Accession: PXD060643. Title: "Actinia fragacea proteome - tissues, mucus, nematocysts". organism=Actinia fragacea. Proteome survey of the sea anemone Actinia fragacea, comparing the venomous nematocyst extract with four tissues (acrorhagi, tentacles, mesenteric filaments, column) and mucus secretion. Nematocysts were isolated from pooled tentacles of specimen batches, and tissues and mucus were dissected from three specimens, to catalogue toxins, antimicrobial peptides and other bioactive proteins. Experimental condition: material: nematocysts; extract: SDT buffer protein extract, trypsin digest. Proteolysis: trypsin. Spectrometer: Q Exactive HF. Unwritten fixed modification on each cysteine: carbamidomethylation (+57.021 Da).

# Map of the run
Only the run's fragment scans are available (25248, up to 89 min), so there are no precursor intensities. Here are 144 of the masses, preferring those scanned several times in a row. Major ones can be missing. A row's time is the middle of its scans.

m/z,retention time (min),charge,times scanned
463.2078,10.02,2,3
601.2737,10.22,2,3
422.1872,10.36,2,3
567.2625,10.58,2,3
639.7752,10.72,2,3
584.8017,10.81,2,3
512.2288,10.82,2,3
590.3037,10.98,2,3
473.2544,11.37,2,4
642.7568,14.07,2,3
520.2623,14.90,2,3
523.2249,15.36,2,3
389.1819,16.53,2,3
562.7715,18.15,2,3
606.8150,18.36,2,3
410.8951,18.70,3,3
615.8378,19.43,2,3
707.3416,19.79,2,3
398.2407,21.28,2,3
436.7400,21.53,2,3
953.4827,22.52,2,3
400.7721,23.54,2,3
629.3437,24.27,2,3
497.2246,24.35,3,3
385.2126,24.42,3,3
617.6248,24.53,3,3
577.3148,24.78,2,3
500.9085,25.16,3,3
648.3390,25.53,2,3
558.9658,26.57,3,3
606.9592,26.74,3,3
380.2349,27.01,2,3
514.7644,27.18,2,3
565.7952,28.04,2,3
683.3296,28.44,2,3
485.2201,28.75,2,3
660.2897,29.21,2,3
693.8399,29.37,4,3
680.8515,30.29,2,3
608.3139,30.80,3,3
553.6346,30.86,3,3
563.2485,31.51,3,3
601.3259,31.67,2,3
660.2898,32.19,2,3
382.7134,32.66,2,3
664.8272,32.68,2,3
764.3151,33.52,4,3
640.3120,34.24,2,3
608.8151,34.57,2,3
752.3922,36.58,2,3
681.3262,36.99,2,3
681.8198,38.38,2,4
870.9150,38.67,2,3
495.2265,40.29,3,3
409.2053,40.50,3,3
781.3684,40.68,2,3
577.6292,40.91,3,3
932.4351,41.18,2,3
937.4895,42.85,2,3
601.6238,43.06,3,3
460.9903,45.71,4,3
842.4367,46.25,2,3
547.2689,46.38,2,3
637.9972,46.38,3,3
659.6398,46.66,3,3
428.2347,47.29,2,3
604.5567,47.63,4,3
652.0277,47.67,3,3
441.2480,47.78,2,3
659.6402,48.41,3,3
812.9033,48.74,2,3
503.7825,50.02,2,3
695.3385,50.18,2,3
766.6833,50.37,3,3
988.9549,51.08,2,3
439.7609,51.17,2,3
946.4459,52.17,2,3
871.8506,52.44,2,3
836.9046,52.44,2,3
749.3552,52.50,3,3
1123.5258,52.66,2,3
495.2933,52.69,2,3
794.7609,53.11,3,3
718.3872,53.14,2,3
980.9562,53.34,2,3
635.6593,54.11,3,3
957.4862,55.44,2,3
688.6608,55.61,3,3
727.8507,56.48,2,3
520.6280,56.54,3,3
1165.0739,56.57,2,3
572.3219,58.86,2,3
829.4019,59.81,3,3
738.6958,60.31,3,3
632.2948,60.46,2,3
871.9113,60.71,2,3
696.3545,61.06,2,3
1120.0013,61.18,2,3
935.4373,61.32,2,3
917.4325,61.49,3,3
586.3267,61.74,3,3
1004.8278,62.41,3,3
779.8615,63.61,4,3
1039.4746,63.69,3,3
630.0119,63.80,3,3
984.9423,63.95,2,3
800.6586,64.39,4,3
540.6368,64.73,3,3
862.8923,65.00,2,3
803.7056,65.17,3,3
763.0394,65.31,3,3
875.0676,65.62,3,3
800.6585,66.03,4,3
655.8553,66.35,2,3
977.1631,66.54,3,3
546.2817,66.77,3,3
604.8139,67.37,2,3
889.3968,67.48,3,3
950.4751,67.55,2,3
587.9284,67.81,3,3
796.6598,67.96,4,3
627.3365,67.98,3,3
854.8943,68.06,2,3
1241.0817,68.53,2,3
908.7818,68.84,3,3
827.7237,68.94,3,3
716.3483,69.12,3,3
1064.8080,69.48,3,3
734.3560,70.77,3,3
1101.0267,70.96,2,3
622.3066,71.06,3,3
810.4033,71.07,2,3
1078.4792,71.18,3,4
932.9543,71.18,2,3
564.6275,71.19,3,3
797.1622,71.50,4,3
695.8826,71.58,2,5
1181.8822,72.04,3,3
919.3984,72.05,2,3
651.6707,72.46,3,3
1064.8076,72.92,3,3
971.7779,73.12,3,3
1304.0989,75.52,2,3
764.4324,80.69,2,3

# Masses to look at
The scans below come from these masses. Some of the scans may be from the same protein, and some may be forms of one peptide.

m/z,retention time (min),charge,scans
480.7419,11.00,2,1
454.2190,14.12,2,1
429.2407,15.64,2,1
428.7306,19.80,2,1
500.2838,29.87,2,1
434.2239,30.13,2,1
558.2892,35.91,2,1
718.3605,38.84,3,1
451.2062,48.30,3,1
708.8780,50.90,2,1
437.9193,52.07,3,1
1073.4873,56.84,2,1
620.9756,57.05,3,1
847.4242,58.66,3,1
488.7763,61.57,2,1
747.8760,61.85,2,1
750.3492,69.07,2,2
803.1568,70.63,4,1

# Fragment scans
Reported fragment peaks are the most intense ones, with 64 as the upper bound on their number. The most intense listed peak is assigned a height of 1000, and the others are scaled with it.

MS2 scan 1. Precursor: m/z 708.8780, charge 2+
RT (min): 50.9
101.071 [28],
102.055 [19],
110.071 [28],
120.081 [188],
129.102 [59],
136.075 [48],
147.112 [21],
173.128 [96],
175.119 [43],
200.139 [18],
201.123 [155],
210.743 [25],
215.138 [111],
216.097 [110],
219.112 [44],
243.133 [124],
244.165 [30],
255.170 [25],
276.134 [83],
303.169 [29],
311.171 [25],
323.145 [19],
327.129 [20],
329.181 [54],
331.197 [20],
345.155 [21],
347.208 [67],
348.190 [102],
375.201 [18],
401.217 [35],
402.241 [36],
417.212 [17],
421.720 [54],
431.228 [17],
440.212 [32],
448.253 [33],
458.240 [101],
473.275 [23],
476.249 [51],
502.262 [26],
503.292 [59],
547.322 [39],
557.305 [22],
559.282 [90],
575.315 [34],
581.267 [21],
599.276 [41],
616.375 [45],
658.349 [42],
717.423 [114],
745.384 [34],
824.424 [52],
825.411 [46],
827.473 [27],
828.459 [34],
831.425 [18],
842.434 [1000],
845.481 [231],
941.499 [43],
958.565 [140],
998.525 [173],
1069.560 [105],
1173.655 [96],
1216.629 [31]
Annotated peaks: 147.112 y1; 244.165 y2; 331.197 y3; 502.262 y5; 559.282 y6; 658.349 y7; 745.384 y8; 842.434 y9; 421.720 y9^2; 941.499 y10; 998.525 y11; 1069.560 y12; 1216.629 y13; 201.123 b2; 348.190 b3; 476.249 b5; 575.315 b6; 129.102 y1-18; 824.424 y9-18; 825.411 y9-17; 401.217 b4-18; 458.240 b5-18; 557.305 b6-18; 173.128 a2; 448.253 a5; 547.322 a6; 219.112 FA internal; 276.134 FAG internal; 375.201 FAGV internal; 120.081 imm. F
Best candidate: SLFAGVPSVGGNSPK
Confidence: 99%
Probably co-isolated: LESQIQTLTNLR/2 at m/z 708.40, with 175.119 y1; 243.133 b2; 402.241 y3; 503.292 y4; 616.375 y5; 717.423 y6; 845.481 y7; 958.565 y8; 1173.655 y10

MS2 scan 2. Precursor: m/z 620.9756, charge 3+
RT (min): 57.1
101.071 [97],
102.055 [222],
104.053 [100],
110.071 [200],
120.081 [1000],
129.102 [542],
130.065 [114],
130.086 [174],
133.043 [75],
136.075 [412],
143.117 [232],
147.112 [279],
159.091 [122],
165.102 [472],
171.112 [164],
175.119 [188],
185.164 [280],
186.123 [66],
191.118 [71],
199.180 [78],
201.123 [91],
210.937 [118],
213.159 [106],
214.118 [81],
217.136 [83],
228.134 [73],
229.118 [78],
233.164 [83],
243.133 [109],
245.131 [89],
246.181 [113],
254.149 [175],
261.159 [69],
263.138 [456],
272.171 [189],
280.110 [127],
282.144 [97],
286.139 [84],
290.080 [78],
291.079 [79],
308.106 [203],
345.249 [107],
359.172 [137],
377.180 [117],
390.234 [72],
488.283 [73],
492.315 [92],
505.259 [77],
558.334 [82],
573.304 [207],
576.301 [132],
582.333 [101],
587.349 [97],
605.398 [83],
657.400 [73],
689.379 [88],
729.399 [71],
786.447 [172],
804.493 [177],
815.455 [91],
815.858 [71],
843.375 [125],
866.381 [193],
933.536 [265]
Annotated peaks: 147.112 y1; 246.181 y2; 390.234 y4; 505.259 y5; 576.301 y6; 689.379 y7; 843.375 b6; 129.102 y1-18; 130.086 y1-17; 101.071 imm. Q; 102.055 imm. E; 110.071 imm. H; 136.075 imm. Y; 159.091 imm. W
Best candidate: VHQYWELTDIADGSVK
Confidence: 90%

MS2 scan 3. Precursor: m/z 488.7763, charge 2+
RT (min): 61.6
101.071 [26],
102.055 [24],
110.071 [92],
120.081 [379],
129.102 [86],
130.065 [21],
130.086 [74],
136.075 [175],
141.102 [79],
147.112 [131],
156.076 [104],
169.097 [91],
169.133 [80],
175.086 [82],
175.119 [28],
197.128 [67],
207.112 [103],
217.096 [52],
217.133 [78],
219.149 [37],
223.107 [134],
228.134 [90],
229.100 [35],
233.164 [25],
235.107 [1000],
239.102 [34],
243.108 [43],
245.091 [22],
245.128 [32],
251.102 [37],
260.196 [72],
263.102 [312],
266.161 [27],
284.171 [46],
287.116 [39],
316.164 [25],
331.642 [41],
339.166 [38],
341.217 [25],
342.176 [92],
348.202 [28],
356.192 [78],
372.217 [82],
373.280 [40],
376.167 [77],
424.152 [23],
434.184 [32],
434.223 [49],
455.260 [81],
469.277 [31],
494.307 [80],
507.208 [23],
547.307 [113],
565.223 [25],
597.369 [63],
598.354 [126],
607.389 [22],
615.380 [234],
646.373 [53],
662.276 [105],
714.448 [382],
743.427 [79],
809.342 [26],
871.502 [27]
Annotated peaks: 147.112 y1; 260.196 y2; 373.280 y3; 615.380 y5; 714.448 y6; 263.102 b2; 129.102 y1-18; 130.086 y1-17; 598.354 y5-17; 245.091 b2-18; 235.107 a2; 228.134 VQ internal; 243.108 QN internal; 341.217 NLL internal; 342.176 VQN internal; 356.192 QNL internal; 455.260 VQNL internal; 469.277 QNLL internal; 101.071 imm. Q; 120.081 imm. F
Best candidate: DFVQNLLK
Confidence: 99%

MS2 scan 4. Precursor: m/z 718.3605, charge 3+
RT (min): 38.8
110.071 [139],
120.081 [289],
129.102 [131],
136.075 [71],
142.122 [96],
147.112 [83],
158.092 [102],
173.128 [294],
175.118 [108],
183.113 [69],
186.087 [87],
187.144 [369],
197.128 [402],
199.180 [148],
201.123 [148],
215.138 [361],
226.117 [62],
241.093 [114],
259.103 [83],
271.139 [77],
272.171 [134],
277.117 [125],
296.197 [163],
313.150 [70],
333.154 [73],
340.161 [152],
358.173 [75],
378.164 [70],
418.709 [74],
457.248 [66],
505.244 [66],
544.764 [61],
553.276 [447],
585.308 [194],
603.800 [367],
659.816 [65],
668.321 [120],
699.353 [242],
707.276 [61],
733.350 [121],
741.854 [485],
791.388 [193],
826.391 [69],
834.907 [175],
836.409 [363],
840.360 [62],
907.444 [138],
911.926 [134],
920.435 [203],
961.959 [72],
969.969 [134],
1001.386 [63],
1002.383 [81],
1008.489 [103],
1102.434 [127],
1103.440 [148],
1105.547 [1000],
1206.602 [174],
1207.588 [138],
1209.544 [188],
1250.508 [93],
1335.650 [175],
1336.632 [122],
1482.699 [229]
Annotated peaks: 175.118 y1; 272.171 y2; 457.248 y4; 585.308 y6; 699.353 y7; 836.409 y8; 418.709 y8^2; 907.444 y9; 1008.489 y10; 1105.547 y11; 553.276 y11^2; 1206.602 y12; 603.800 y12^2; 668.321 y13^2; 1482.699 y14; 741.854 y14^2; 791.388 y15^2; 834.907 y16^2; 920.435 y18^2; 969.969 y19^2; 215.138 b2; 158.092 y1-17; 544.764 y11-17^2; 733.350 y14-17^2; 826.391 y16-17^2; 911.926 y18-17^2; 197.128 b2-18; 296.197 b3-18; 187.144 a2; 173.128 TV-28 internal; 183.113 TV-18 internal; 186.087 AN internal; 201.123 TV internal; 241.093 GNS-18 internal; 259.103 GNS internal; 271.139 VGN internal; 277.117 FE internal; 358.173 VGNS internal; 378.164 FET internal; 110.071 imm. H; 120.081 imm. F
Best candidate: ITVGNSVFETPTAHNGAANPR
Confidence: 99%

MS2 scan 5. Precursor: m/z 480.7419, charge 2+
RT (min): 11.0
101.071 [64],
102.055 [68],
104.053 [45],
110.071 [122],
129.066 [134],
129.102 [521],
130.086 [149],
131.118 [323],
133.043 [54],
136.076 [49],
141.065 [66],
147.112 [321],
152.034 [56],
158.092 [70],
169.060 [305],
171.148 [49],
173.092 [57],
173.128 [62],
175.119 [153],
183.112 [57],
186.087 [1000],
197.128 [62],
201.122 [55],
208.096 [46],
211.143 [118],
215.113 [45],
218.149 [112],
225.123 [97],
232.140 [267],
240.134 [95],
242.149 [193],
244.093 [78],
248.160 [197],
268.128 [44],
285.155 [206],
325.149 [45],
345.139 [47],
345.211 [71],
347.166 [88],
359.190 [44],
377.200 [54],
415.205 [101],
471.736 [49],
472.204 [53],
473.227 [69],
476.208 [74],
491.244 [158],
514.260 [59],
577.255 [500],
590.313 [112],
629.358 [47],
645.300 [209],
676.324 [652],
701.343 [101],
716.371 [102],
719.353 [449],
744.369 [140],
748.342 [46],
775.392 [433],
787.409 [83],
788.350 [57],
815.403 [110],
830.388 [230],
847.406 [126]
Annotated peaks: 175.119 y1; 232.140 y2; 347.166 y3; 476.208 y4; 577.255 y5; 676.324 y6; 775.392 y7; 186.087 b2; 285.155 b3; 215.113 y2-17; 169.060 b2-17; 268.128 b3-17; 158.092 a2; 471.736 precursor-18^2; 173.128 VT-28 internal; 183.112 VT-18 internal; 201.122 VT internal; 101.071 imm. Q; 102.055 imm. E
Best candidate: GQVVTEDGR
Confidence: 99%

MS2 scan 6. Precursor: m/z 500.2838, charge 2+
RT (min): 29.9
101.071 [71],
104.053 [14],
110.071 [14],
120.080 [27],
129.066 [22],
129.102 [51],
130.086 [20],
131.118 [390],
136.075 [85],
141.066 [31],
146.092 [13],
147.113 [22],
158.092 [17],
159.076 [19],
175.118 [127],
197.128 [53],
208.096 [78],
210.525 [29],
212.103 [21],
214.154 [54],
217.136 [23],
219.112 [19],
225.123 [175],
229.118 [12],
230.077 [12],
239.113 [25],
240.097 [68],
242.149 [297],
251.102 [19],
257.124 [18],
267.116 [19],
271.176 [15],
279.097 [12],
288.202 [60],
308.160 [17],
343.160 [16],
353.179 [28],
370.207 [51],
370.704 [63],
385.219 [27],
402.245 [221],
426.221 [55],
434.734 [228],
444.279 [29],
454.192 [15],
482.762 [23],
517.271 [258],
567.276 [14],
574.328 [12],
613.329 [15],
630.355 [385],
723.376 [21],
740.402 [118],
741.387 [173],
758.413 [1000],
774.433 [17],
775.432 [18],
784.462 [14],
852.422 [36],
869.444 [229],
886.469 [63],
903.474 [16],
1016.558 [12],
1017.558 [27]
Annotated peaks: 147.113 y1; 517.271 y4; 630.355 y5; 758.413 y6; 886.469 y7; 242.149 b2; 370.207 b3; 129.102 y1-18; 130.086 y1-17; 385.219 y3-18; 613.329 y5-17; 741.387 y6-17; 869.444 y7-17; 225.123 b2-17; 353.179 b3-17; 214.154 a2; 257.124 QQ internal; 101.071 imm. Q
Best candidate: LQQLNQQK
Confidence: 95%
Probably co-isolated: ADYMLESDKPTVK/3 at m/z 499.58, with 444.279 y4; 774.433 y7; 903.474 y8; 1016.558 y9

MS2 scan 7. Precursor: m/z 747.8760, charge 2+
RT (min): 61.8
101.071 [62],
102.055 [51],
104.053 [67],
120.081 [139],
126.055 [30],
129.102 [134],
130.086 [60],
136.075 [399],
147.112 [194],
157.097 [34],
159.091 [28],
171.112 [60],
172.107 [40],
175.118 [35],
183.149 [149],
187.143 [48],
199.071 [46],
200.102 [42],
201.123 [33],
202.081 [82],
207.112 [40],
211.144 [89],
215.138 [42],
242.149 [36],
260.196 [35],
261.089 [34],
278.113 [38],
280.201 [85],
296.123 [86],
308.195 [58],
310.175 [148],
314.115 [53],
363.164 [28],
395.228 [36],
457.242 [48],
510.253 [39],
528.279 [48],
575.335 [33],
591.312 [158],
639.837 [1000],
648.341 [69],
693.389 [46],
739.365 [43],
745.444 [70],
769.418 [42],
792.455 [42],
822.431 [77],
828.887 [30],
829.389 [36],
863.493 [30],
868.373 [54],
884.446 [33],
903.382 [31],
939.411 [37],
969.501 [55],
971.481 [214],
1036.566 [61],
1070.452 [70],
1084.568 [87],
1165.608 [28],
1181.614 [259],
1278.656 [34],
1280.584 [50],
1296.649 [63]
Annotated peaks: 147.112 y1; 310.175 y2; 457.242 y3; 528.279 y4; 769.418 y6; 884.446 y7; 971.481 y8; 1084.568 y9; 1181.614 y10; 591.312 y10^2; 1278.656 y11; 639.837 y11^2; 129.102 y1-18; 130.086 y1-17; 199.071 b2-18; 296.123 b3-18; 102.055 a1; 739.365 precursor-17^2; 172.107 QA-28 internal; 183.149 PI-28 internal; 200.102 QA internal; 201.123 IS internal; 211.144 PI internal; 242.149 LQ internal; 308.195 PPI internal; 395.228 SPPI internal; 510.253 PPISD internal; 101.071 imm. Q; 120.081 imm. F; 136.075 imm. Y
Best candidate: ESPPISDLQAFYK
Confidence: 99%

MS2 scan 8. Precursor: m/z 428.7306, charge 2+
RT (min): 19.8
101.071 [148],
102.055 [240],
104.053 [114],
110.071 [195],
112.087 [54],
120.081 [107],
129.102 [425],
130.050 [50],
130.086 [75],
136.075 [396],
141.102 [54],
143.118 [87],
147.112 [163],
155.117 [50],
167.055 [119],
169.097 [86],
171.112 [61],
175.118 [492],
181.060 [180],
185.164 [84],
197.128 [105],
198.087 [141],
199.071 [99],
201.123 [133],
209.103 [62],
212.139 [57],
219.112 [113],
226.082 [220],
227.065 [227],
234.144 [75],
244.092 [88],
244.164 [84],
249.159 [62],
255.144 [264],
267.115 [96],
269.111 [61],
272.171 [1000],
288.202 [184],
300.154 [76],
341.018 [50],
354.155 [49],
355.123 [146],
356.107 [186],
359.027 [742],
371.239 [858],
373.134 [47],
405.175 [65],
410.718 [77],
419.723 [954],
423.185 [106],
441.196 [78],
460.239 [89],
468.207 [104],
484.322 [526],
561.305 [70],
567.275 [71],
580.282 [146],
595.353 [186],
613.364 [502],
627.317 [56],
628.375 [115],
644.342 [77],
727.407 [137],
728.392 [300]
Annotated peaks: 175.118 y1; 272.171 y2; 371.239 y3; 484.322 y4; 613.364 y5; 728.392 y6; 244.092 b2; 373.134 b3; 255.144 y2-17; 595.353 y5-18; 226.082 b2-18; 227.065 b2-17; 355.123 b3-18; 356.107 b3-17; 468.207 b4-18; 567.275 b5-18; 101.071 a1; 419.723 precursor-18^2; 197.128 VP internal; 102.055 imm. E; 112.087 imm. R-17
Best candidate: QDEIVPR
Confidence: 99%

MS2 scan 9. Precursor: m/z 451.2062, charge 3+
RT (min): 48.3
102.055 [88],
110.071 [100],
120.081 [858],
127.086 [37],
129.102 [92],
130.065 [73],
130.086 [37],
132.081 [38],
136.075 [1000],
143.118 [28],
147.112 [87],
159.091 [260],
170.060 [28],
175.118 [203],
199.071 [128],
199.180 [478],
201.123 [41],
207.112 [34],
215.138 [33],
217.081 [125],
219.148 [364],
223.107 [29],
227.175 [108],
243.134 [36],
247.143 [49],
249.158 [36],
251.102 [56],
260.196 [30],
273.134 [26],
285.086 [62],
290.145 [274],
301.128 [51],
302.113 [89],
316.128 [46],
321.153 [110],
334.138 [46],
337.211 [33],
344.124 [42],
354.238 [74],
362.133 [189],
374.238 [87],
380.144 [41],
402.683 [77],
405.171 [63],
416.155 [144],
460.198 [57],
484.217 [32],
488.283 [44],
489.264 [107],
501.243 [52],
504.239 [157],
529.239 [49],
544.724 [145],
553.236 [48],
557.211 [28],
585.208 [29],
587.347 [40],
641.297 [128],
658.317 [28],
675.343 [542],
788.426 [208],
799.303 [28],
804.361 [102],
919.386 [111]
Annotated peaks: 175.118 y1; 290.145 y2; 405.171 y3; 504.239 y4; 641.297 y5; 321.153 y5^2; 804.361 y6; 402.683 y6^2; 919.386 y7; 460.198 y7^2; 553.236 y8^2; 247.143 b2; 544.724 y8-17^2; 219.148 a2; 273.134 YH-28 internal; 301.128 YH internal; 302.113 WD internal; 416.155 DYH internal; 110.071 imm. H; 120.081 imm. F; 136.075 imm. Y; 159.091 imm. W
Best candidate: FVWDYHVDDR
Confidence: 99%

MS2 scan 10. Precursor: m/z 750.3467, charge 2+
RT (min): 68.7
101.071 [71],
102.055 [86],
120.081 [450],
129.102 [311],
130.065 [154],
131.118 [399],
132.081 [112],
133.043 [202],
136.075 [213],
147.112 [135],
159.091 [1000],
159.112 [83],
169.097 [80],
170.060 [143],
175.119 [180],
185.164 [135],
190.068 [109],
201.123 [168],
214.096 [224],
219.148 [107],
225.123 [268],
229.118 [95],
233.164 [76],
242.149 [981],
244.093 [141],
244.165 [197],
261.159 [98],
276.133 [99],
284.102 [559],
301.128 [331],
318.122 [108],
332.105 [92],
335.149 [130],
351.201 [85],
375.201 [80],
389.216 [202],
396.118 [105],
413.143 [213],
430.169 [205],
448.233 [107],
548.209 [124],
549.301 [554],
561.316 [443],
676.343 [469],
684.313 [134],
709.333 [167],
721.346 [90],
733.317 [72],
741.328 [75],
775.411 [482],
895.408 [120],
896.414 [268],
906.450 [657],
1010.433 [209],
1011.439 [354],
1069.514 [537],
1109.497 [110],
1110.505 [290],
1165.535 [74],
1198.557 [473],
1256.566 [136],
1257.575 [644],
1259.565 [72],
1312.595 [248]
Annotated peaks: 175.119 y1; 335.149 y2; 448.233 y3; 561.316 y4; 676.343 y5; 775.411 y6; 906.450 y7; 1069.514 y8; 1198.557 y9; 1312.595 y10; 301.128 b2; 430.169 b3; 318.122 y2-17; 284.102 b2-17; 413.143 b3-17; 741.328 precursor-17^2; 201.123 DL-28 internal; 229.118 DL internal; 244.093 NE internal; 102.055 imm. E; 133.043 imm. C(cam); 136.075 imm. Y; 159.091 imm. W
Best candidate: WNEYMVDLICR as its M+1 isotope
Confidence: 99%

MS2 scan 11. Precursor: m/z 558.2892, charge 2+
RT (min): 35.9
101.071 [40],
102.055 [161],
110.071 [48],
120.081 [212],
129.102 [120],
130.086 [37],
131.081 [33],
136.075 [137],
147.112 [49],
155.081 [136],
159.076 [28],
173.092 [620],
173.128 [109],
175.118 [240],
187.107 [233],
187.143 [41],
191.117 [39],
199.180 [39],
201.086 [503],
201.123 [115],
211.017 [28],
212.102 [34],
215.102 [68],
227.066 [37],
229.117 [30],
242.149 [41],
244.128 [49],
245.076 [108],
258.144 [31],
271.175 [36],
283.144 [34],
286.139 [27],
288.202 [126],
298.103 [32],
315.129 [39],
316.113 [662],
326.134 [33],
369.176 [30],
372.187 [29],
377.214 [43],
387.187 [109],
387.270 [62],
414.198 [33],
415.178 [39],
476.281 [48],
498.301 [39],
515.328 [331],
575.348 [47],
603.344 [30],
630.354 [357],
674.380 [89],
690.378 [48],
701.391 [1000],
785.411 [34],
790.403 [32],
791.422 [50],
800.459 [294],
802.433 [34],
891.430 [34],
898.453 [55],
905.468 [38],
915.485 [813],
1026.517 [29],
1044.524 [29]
Annotated peaks: 175.118 y1; 288.202 y2; 387.270 y3; 515.328 y4; 630.354 y5; 701.391 y6; 800.459 y7; 915.485 y8; 1044.524 y9; 201.086 b2; 316.113 b3; 415.178 b4; 271.175 y2-17; 498.301 y4-17; 898.453 y8-17; 1026.517 y9-18; 298.103 b3-18; 173.092 a2; 387.187 a4; 187.107 DV-28 internal; 215.102 DV internal; 227.066 ED-18 internal; 245.076 ED internal; 286.139 DVA internal; 315.129 ADQ internal; 414.198 VADQ internal; 101.071 imm. Q; 102.055 imm. E
Best candidate: AEDVADQVLR
Confidence: 99%

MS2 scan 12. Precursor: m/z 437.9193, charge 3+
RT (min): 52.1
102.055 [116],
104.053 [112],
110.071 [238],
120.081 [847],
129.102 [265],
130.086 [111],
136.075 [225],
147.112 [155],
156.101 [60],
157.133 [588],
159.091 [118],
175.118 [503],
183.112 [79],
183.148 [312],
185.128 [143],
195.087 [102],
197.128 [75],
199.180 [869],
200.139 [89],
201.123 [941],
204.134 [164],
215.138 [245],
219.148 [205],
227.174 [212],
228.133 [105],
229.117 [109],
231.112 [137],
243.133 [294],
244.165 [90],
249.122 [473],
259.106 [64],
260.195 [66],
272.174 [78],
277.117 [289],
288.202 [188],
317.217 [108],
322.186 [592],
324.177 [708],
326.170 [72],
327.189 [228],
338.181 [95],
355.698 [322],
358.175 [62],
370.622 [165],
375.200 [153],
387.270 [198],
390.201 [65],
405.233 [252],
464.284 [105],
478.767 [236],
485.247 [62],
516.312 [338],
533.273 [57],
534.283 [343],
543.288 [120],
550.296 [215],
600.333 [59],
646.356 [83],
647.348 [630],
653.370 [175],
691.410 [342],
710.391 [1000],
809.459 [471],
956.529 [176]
Annotated peaks: 175.118 y1; 288.202 y2; 387.270 y3; 516.312 y4; 653.370 y5; 327.189 y5^2; 710.391 y6; 355.698 y6^2; 809.459 y7; 405.233 y7^2; 956.529 y8; 478.767 y8^2; 543.288 y9^2; 227.174 b2; 534.283 y9-18^2; 199.180 a2; 195.087 GH internal; 201.123 EV-28 internal; 215.138 LE-28 internal; 229.117 EV internal; 243.133 LE internal; 249.122 EF-28 internal; 259.106 EF-18 internal; 277.117 EF internal; 390.201 LEF internal; 102.055 imm. E; 110.071 imm. H; 120.081 imm. F
Best candidate: LLEFVGHEVLR
Confidence: 99%

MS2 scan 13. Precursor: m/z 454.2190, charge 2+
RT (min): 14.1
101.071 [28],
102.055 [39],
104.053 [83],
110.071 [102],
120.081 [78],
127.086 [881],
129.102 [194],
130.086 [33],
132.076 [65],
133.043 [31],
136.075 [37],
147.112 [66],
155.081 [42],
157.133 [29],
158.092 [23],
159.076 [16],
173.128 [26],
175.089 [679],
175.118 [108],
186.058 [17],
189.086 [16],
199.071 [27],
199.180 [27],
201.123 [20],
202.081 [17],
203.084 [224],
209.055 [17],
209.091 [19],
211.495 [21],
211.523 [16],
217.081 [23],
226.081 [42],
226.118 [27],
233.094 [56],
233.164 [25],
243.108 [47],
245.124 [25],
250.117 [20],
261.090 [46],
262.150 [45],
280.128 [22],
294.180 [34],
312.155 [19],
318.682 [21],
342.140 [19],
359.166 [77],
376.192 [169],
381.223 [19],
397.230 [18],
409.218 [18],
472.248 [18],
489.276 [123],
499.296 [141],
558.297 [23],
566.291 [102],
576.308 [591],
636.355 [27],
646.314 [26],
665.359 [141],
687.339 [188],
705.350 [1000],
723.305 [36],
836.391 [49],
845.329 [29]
Annotated peaks: 175.118 y1; 262.150 y2; 376.192 y3; 489.276 y4; 576.308 y5; 705.350 y6; 836.391 y7; 203.084 b2; 158.092 y1-17; 245.124 y2-17; 359.166 y3-17; 472.248 y4-17; 558.297 y5-18; 687.339 y6-18; 175.089 a2; 173.128 SI-28 internal; 189.086 ES-28 internal; 199.071 ES-18 internal; 201.123 SI internal; 202.081 NS internal; 217.081 ES internal; 233.094 ME-28 internal; 261.090 ME internal; 102.055 imm. E; 104.053 imm. M
Best candidate: AMESINSR
Confidence: 99%

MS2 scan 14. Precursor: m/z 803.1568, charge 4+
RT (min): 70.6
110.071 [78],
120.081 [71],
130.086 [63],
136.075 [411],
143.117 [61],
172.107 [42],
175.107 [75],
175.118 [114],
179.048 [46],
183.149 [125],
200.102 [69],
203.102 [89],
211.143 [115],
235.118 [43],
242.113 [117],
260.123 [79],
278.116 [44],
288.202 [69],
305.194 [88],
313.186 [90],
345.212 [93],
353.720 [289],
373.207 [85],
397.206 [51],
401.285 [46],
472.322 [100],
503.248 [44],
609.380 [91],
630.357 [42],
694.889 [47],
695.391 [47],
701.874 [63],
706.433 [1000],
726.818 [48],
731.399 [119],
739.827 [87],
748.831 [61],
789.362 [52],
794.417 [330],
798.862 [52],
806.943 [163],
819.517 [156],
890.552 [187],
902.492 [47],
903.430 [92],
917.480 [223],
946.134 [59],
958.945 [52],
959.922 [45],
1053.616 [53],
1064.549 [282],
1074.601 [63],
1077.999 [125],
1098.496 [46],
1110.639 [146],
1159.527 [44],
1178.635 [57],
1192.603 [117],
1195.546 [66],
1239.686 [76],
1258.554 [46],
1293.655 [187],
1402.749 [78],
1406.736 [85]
Annotated peaks: no ion series assigned
Best candidate: not identified

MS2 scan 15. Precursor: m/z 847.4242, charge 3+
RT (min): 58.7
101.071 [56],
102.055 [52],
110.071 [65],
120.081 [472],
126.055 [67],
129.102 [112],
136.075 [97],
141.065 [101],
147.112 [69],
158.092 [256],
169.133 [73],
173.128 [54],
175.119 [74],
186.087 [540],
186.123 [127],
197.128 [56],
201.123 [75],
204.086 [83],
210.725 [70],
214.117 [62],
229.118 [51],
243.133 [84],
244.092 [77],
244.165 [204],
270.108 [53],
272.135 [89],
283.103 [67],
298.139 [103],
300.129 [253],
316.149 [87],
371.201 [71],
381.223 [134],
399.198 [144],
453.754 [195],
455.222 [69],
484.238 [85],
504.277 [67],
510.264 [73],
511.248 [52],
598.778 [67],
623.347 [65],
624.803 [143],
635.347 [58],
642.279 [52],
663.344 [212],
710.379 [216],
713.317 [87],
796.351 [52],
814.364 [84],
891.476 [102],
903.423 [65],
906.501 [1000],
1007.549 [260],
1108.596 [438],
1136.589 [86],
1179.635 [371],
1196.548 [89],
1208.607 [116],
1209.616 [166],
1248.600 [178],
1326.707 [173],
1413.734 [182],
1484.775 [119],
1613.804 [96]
Annotated peaks: 147.112 y1; 244.165 y2; 381.223 y3; 510.264 y4; 623.347 y5; 710.379 y6; 906.501 y8; 453.754 y8^2; 1007.549 y9; 504.277 y9^2; 1108.596 y10; 1179.635 y11; 1326.707 y12; 1413.734 y13; 1484.775 y14; 1613.804 y15; 186.087 b2; 300.129 b3; 399.198 b4; 642.279 b6; 713.317 b7; 814.364 b8; 129.102 y1-18; 283.103 b3-17; 796.351 b8-18; 1196.548 b12-18; 158.092 a2; 272.135 a3; 371.201 a4; 169.133 PV-28 internal; 173.128 SL-28 internal; 186.123 NV-28 internal; 197.128 PV internal; 201.123 SL internal; 214.117 NV internal; 243.133 LE internal; 244.092 DQ internal; 663.344 PVSLEH internal; 101.071 imm. Q; 102.055 imm. E; 110.071 imm. H; 120.081 imm. F
Best candidate: NANVDQATLEASFATTPVSLEHPK
Confidence: 99%

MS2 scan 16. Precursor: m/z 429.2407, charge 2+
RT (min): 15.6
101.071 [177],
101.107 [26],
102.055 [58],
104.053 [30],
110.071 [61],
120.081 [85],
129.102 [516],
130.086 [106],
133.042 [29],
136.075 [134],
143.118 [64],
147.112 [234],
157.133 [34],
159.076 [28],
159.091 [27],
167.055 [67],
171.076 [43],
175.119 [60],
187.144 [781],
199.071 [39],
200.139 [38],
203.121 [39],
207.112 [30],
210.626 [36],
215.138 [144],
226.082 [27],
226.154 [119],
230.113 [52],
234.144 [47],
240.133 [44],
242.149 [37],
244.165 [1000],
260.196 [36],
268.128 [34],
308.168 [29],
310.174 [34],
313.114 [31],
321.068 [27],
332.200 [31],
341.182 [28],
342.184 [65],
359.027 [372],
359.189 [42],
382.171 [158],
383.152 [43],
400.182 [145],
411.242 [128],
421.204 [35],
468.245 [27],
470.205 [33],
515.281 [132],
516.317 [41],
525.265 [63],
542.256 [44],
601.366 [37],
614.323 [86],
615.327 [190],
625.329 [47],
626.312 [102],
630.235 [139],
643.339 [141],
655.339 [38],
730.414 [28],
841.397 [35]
Annotated peaks: no ion series assigned
Best candidate: none found

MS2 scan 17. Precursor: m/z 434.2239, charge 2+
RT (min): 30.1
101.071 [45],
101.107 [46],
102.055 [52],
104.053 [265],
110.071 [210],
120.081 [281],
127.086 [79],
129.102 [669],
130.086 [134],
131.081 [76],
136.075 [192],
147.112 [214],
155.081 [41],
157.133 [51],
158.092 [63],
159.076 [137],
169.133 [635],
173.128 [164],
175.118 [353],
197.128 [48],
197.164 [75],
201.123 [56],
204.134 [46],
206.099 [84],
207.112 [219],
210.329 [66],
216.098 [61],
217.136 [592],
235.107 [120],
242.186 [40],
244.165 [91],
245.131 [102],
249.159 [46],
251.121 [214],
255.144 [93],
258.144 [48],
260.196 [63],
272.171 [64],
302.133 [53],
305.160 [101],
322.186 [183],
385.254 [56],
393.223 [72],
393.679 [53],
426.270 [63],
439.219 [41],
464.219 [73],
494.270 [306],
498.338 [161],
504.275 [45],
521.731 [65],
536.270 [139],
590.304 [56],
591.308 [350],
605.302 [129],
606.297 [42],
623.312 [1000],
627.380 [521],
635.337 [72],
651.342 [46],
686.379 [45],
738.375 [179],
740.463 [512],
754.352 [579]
Annotated peaks: 175.118 y1; 322.186 y2; 393.223 y3; 494.270 y4; 623.312 y5; 754.352 y6; 245.131 b2; 158.092 y1-17; 305.160 y2-17; 605.302 y5-18; 217.136 a2; 302.133 ETA internal; 102.055 imm. E; 104.053 imm. M; 120.081 imm. F
Best candidate: IMETAFR
Confidence: 99%

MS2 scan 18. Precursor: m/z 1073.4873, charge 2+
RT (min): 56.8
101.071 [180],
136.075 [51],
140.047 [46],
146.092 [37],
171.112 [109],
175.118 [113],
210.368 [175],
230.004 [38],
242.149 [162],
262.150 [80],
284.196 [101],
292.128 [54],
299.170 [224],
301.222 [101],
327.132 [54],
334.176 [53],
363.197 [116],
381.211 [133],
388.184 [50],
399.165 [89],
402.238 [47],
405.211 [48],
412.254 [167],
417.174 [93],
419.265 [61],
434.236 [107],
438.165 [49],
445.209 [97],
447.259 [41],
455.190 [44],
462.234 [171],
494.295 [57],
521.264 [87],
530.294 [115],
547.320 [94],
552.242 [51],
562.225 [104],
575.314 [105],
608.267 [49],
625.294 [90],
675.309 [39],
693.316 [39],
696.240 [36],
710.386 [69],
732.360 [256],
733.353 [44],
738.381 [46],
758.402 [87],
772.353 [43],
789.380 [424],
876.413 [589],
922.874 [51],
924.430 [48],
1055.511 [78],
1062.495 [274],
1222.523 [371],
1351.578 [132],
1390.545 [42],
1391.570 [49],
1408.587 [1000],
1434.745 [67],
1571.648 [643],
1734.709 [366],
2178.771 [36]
Annotated peaks: 175.118 y1; 262.150 y2; 363.197 y3; 434.236 y4; 521.264 y5; 732.360 y7; 789.380 y8; 876.413 y9; 1062.495 y10; 1222.523 y11; 1408.587 y13; 1571.648 y14; 1734.709 y15; 171.112 b2; 284.196 b3; 412.254 b4; 575.314 b5; 738.381 b6; 772.353 y8-17; 1391.570 y13-17; 922.874 y16-18^2; 547.320 a5; 710.386 a6; 242.149 LQ internal; 292.128 QY internal; 299.170 GLQ internal; 327.132 YY internal; 405.211 LQY internal; 455.190 QYY internal; 462.234 GLQY internal; 101.071 imm. Q; 136.075 imm. Y
Best candidate: IGLQYYGECWSGPNSATSR
Confidence: 99%

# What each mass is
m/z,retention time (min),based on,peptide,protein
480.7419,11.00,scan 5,GQVVTEDGR,arginine--tRNA ligase (A0A6P8HB84)
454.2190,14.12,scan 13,AMESINSR,Large ribosomal subunit protein eL30 (A0A6P8GXA6)
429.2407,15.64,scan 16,unassigned,-
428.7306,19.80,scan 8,QDEIVPR,Plasminogen-like (A0A6P8ING9)
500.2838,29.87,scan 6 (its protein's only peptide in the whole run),LQQLNQQK,"Spectrin beta chain, non-erythrocytic 1-like (A0A6P8H5G0) (rests on one peptide)"
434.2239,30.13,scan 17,IMETAFR,arginine--tRNA ligase (A0A6P8HB84)
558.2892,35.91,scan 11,AEDVADQVLR,Surfeit locus protein 4 homolog (A0A6P8HYG9)
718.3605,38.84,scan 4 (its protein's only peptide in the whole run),ITVGNSVFETPTAHNGAANPR,Toll-interacting protein-like (A0A6P8HR13) (rests on one peptide)
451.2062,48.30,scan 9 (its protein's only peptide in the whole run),FVWDYHVDDR,Hemicentin-2-like (A0A6P8JD25) (rests on one peptide)
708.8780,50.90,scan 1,SLFAGVPSVGGNSPK,Surfeit locus protein 4 homolog (A0A6P8HYG9)
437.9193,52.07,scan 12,LLEFVGHEVLR,arginine--tRNA ligase (A0A6P8HB84)
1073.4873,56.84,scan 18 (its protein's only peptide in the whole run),IGLQYYGECWSGPNSATSR,Uncharacterized protein LOC116308488 (A0A6P8JAM1) (rests on one peptide)
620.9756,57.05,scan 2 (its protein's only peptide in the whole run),VHQYWELTDIADGSVK,Uncharacterized protein LOC116306062 (A0A6P8IXQ1) (rests on one peptide)
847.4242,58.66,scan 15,NANVDQATLEASFATTPVSLEHPK,arginine--tRNA ligase (A0A6P8HB84)
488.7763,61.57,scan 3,DFVQNLLK,arginine--tRNA ligase (A0A6P8HB84)
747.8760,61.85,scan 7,ESPPISDLQAFYK,arginine--tRNA ligase (A0A6P8HB84)
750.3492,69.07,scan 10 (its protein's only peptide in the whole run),WNEYMVDLICR as its M+1 isotope,Uncharacterized protein LOC116308488 (A0A6P8JAM1) (rests on one peptide)
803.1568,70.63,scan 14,unassigned,-

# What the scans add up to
- Scans 1 and 11: 2 peptides of Surfeit locus protein 4 homolog (LOC116296480, A0A6P8HYG9, Actinia tenebrosa). These scans cover residues 17-26 and 147-161 of its 276 residues.
- Scans 3, 5, 7, 12, 15 and 17: 6 peptides of arginine--tRNA ligase (LOC116289578, A0A6P8HB84, Actinia tenebrosa). These scans cover residues 232-239, 287-297, 325-337, 416-424, 610-633 and 707-713 of its 723 residues.
- Scans 10 and 18: 2 peptides of Uncharacterized protein LOC116308488 (LOC116308488, A0A6P8JAM1, Actinia tenebrosa). These scans cover residues 80-90 and 103-121 of its 308 residues.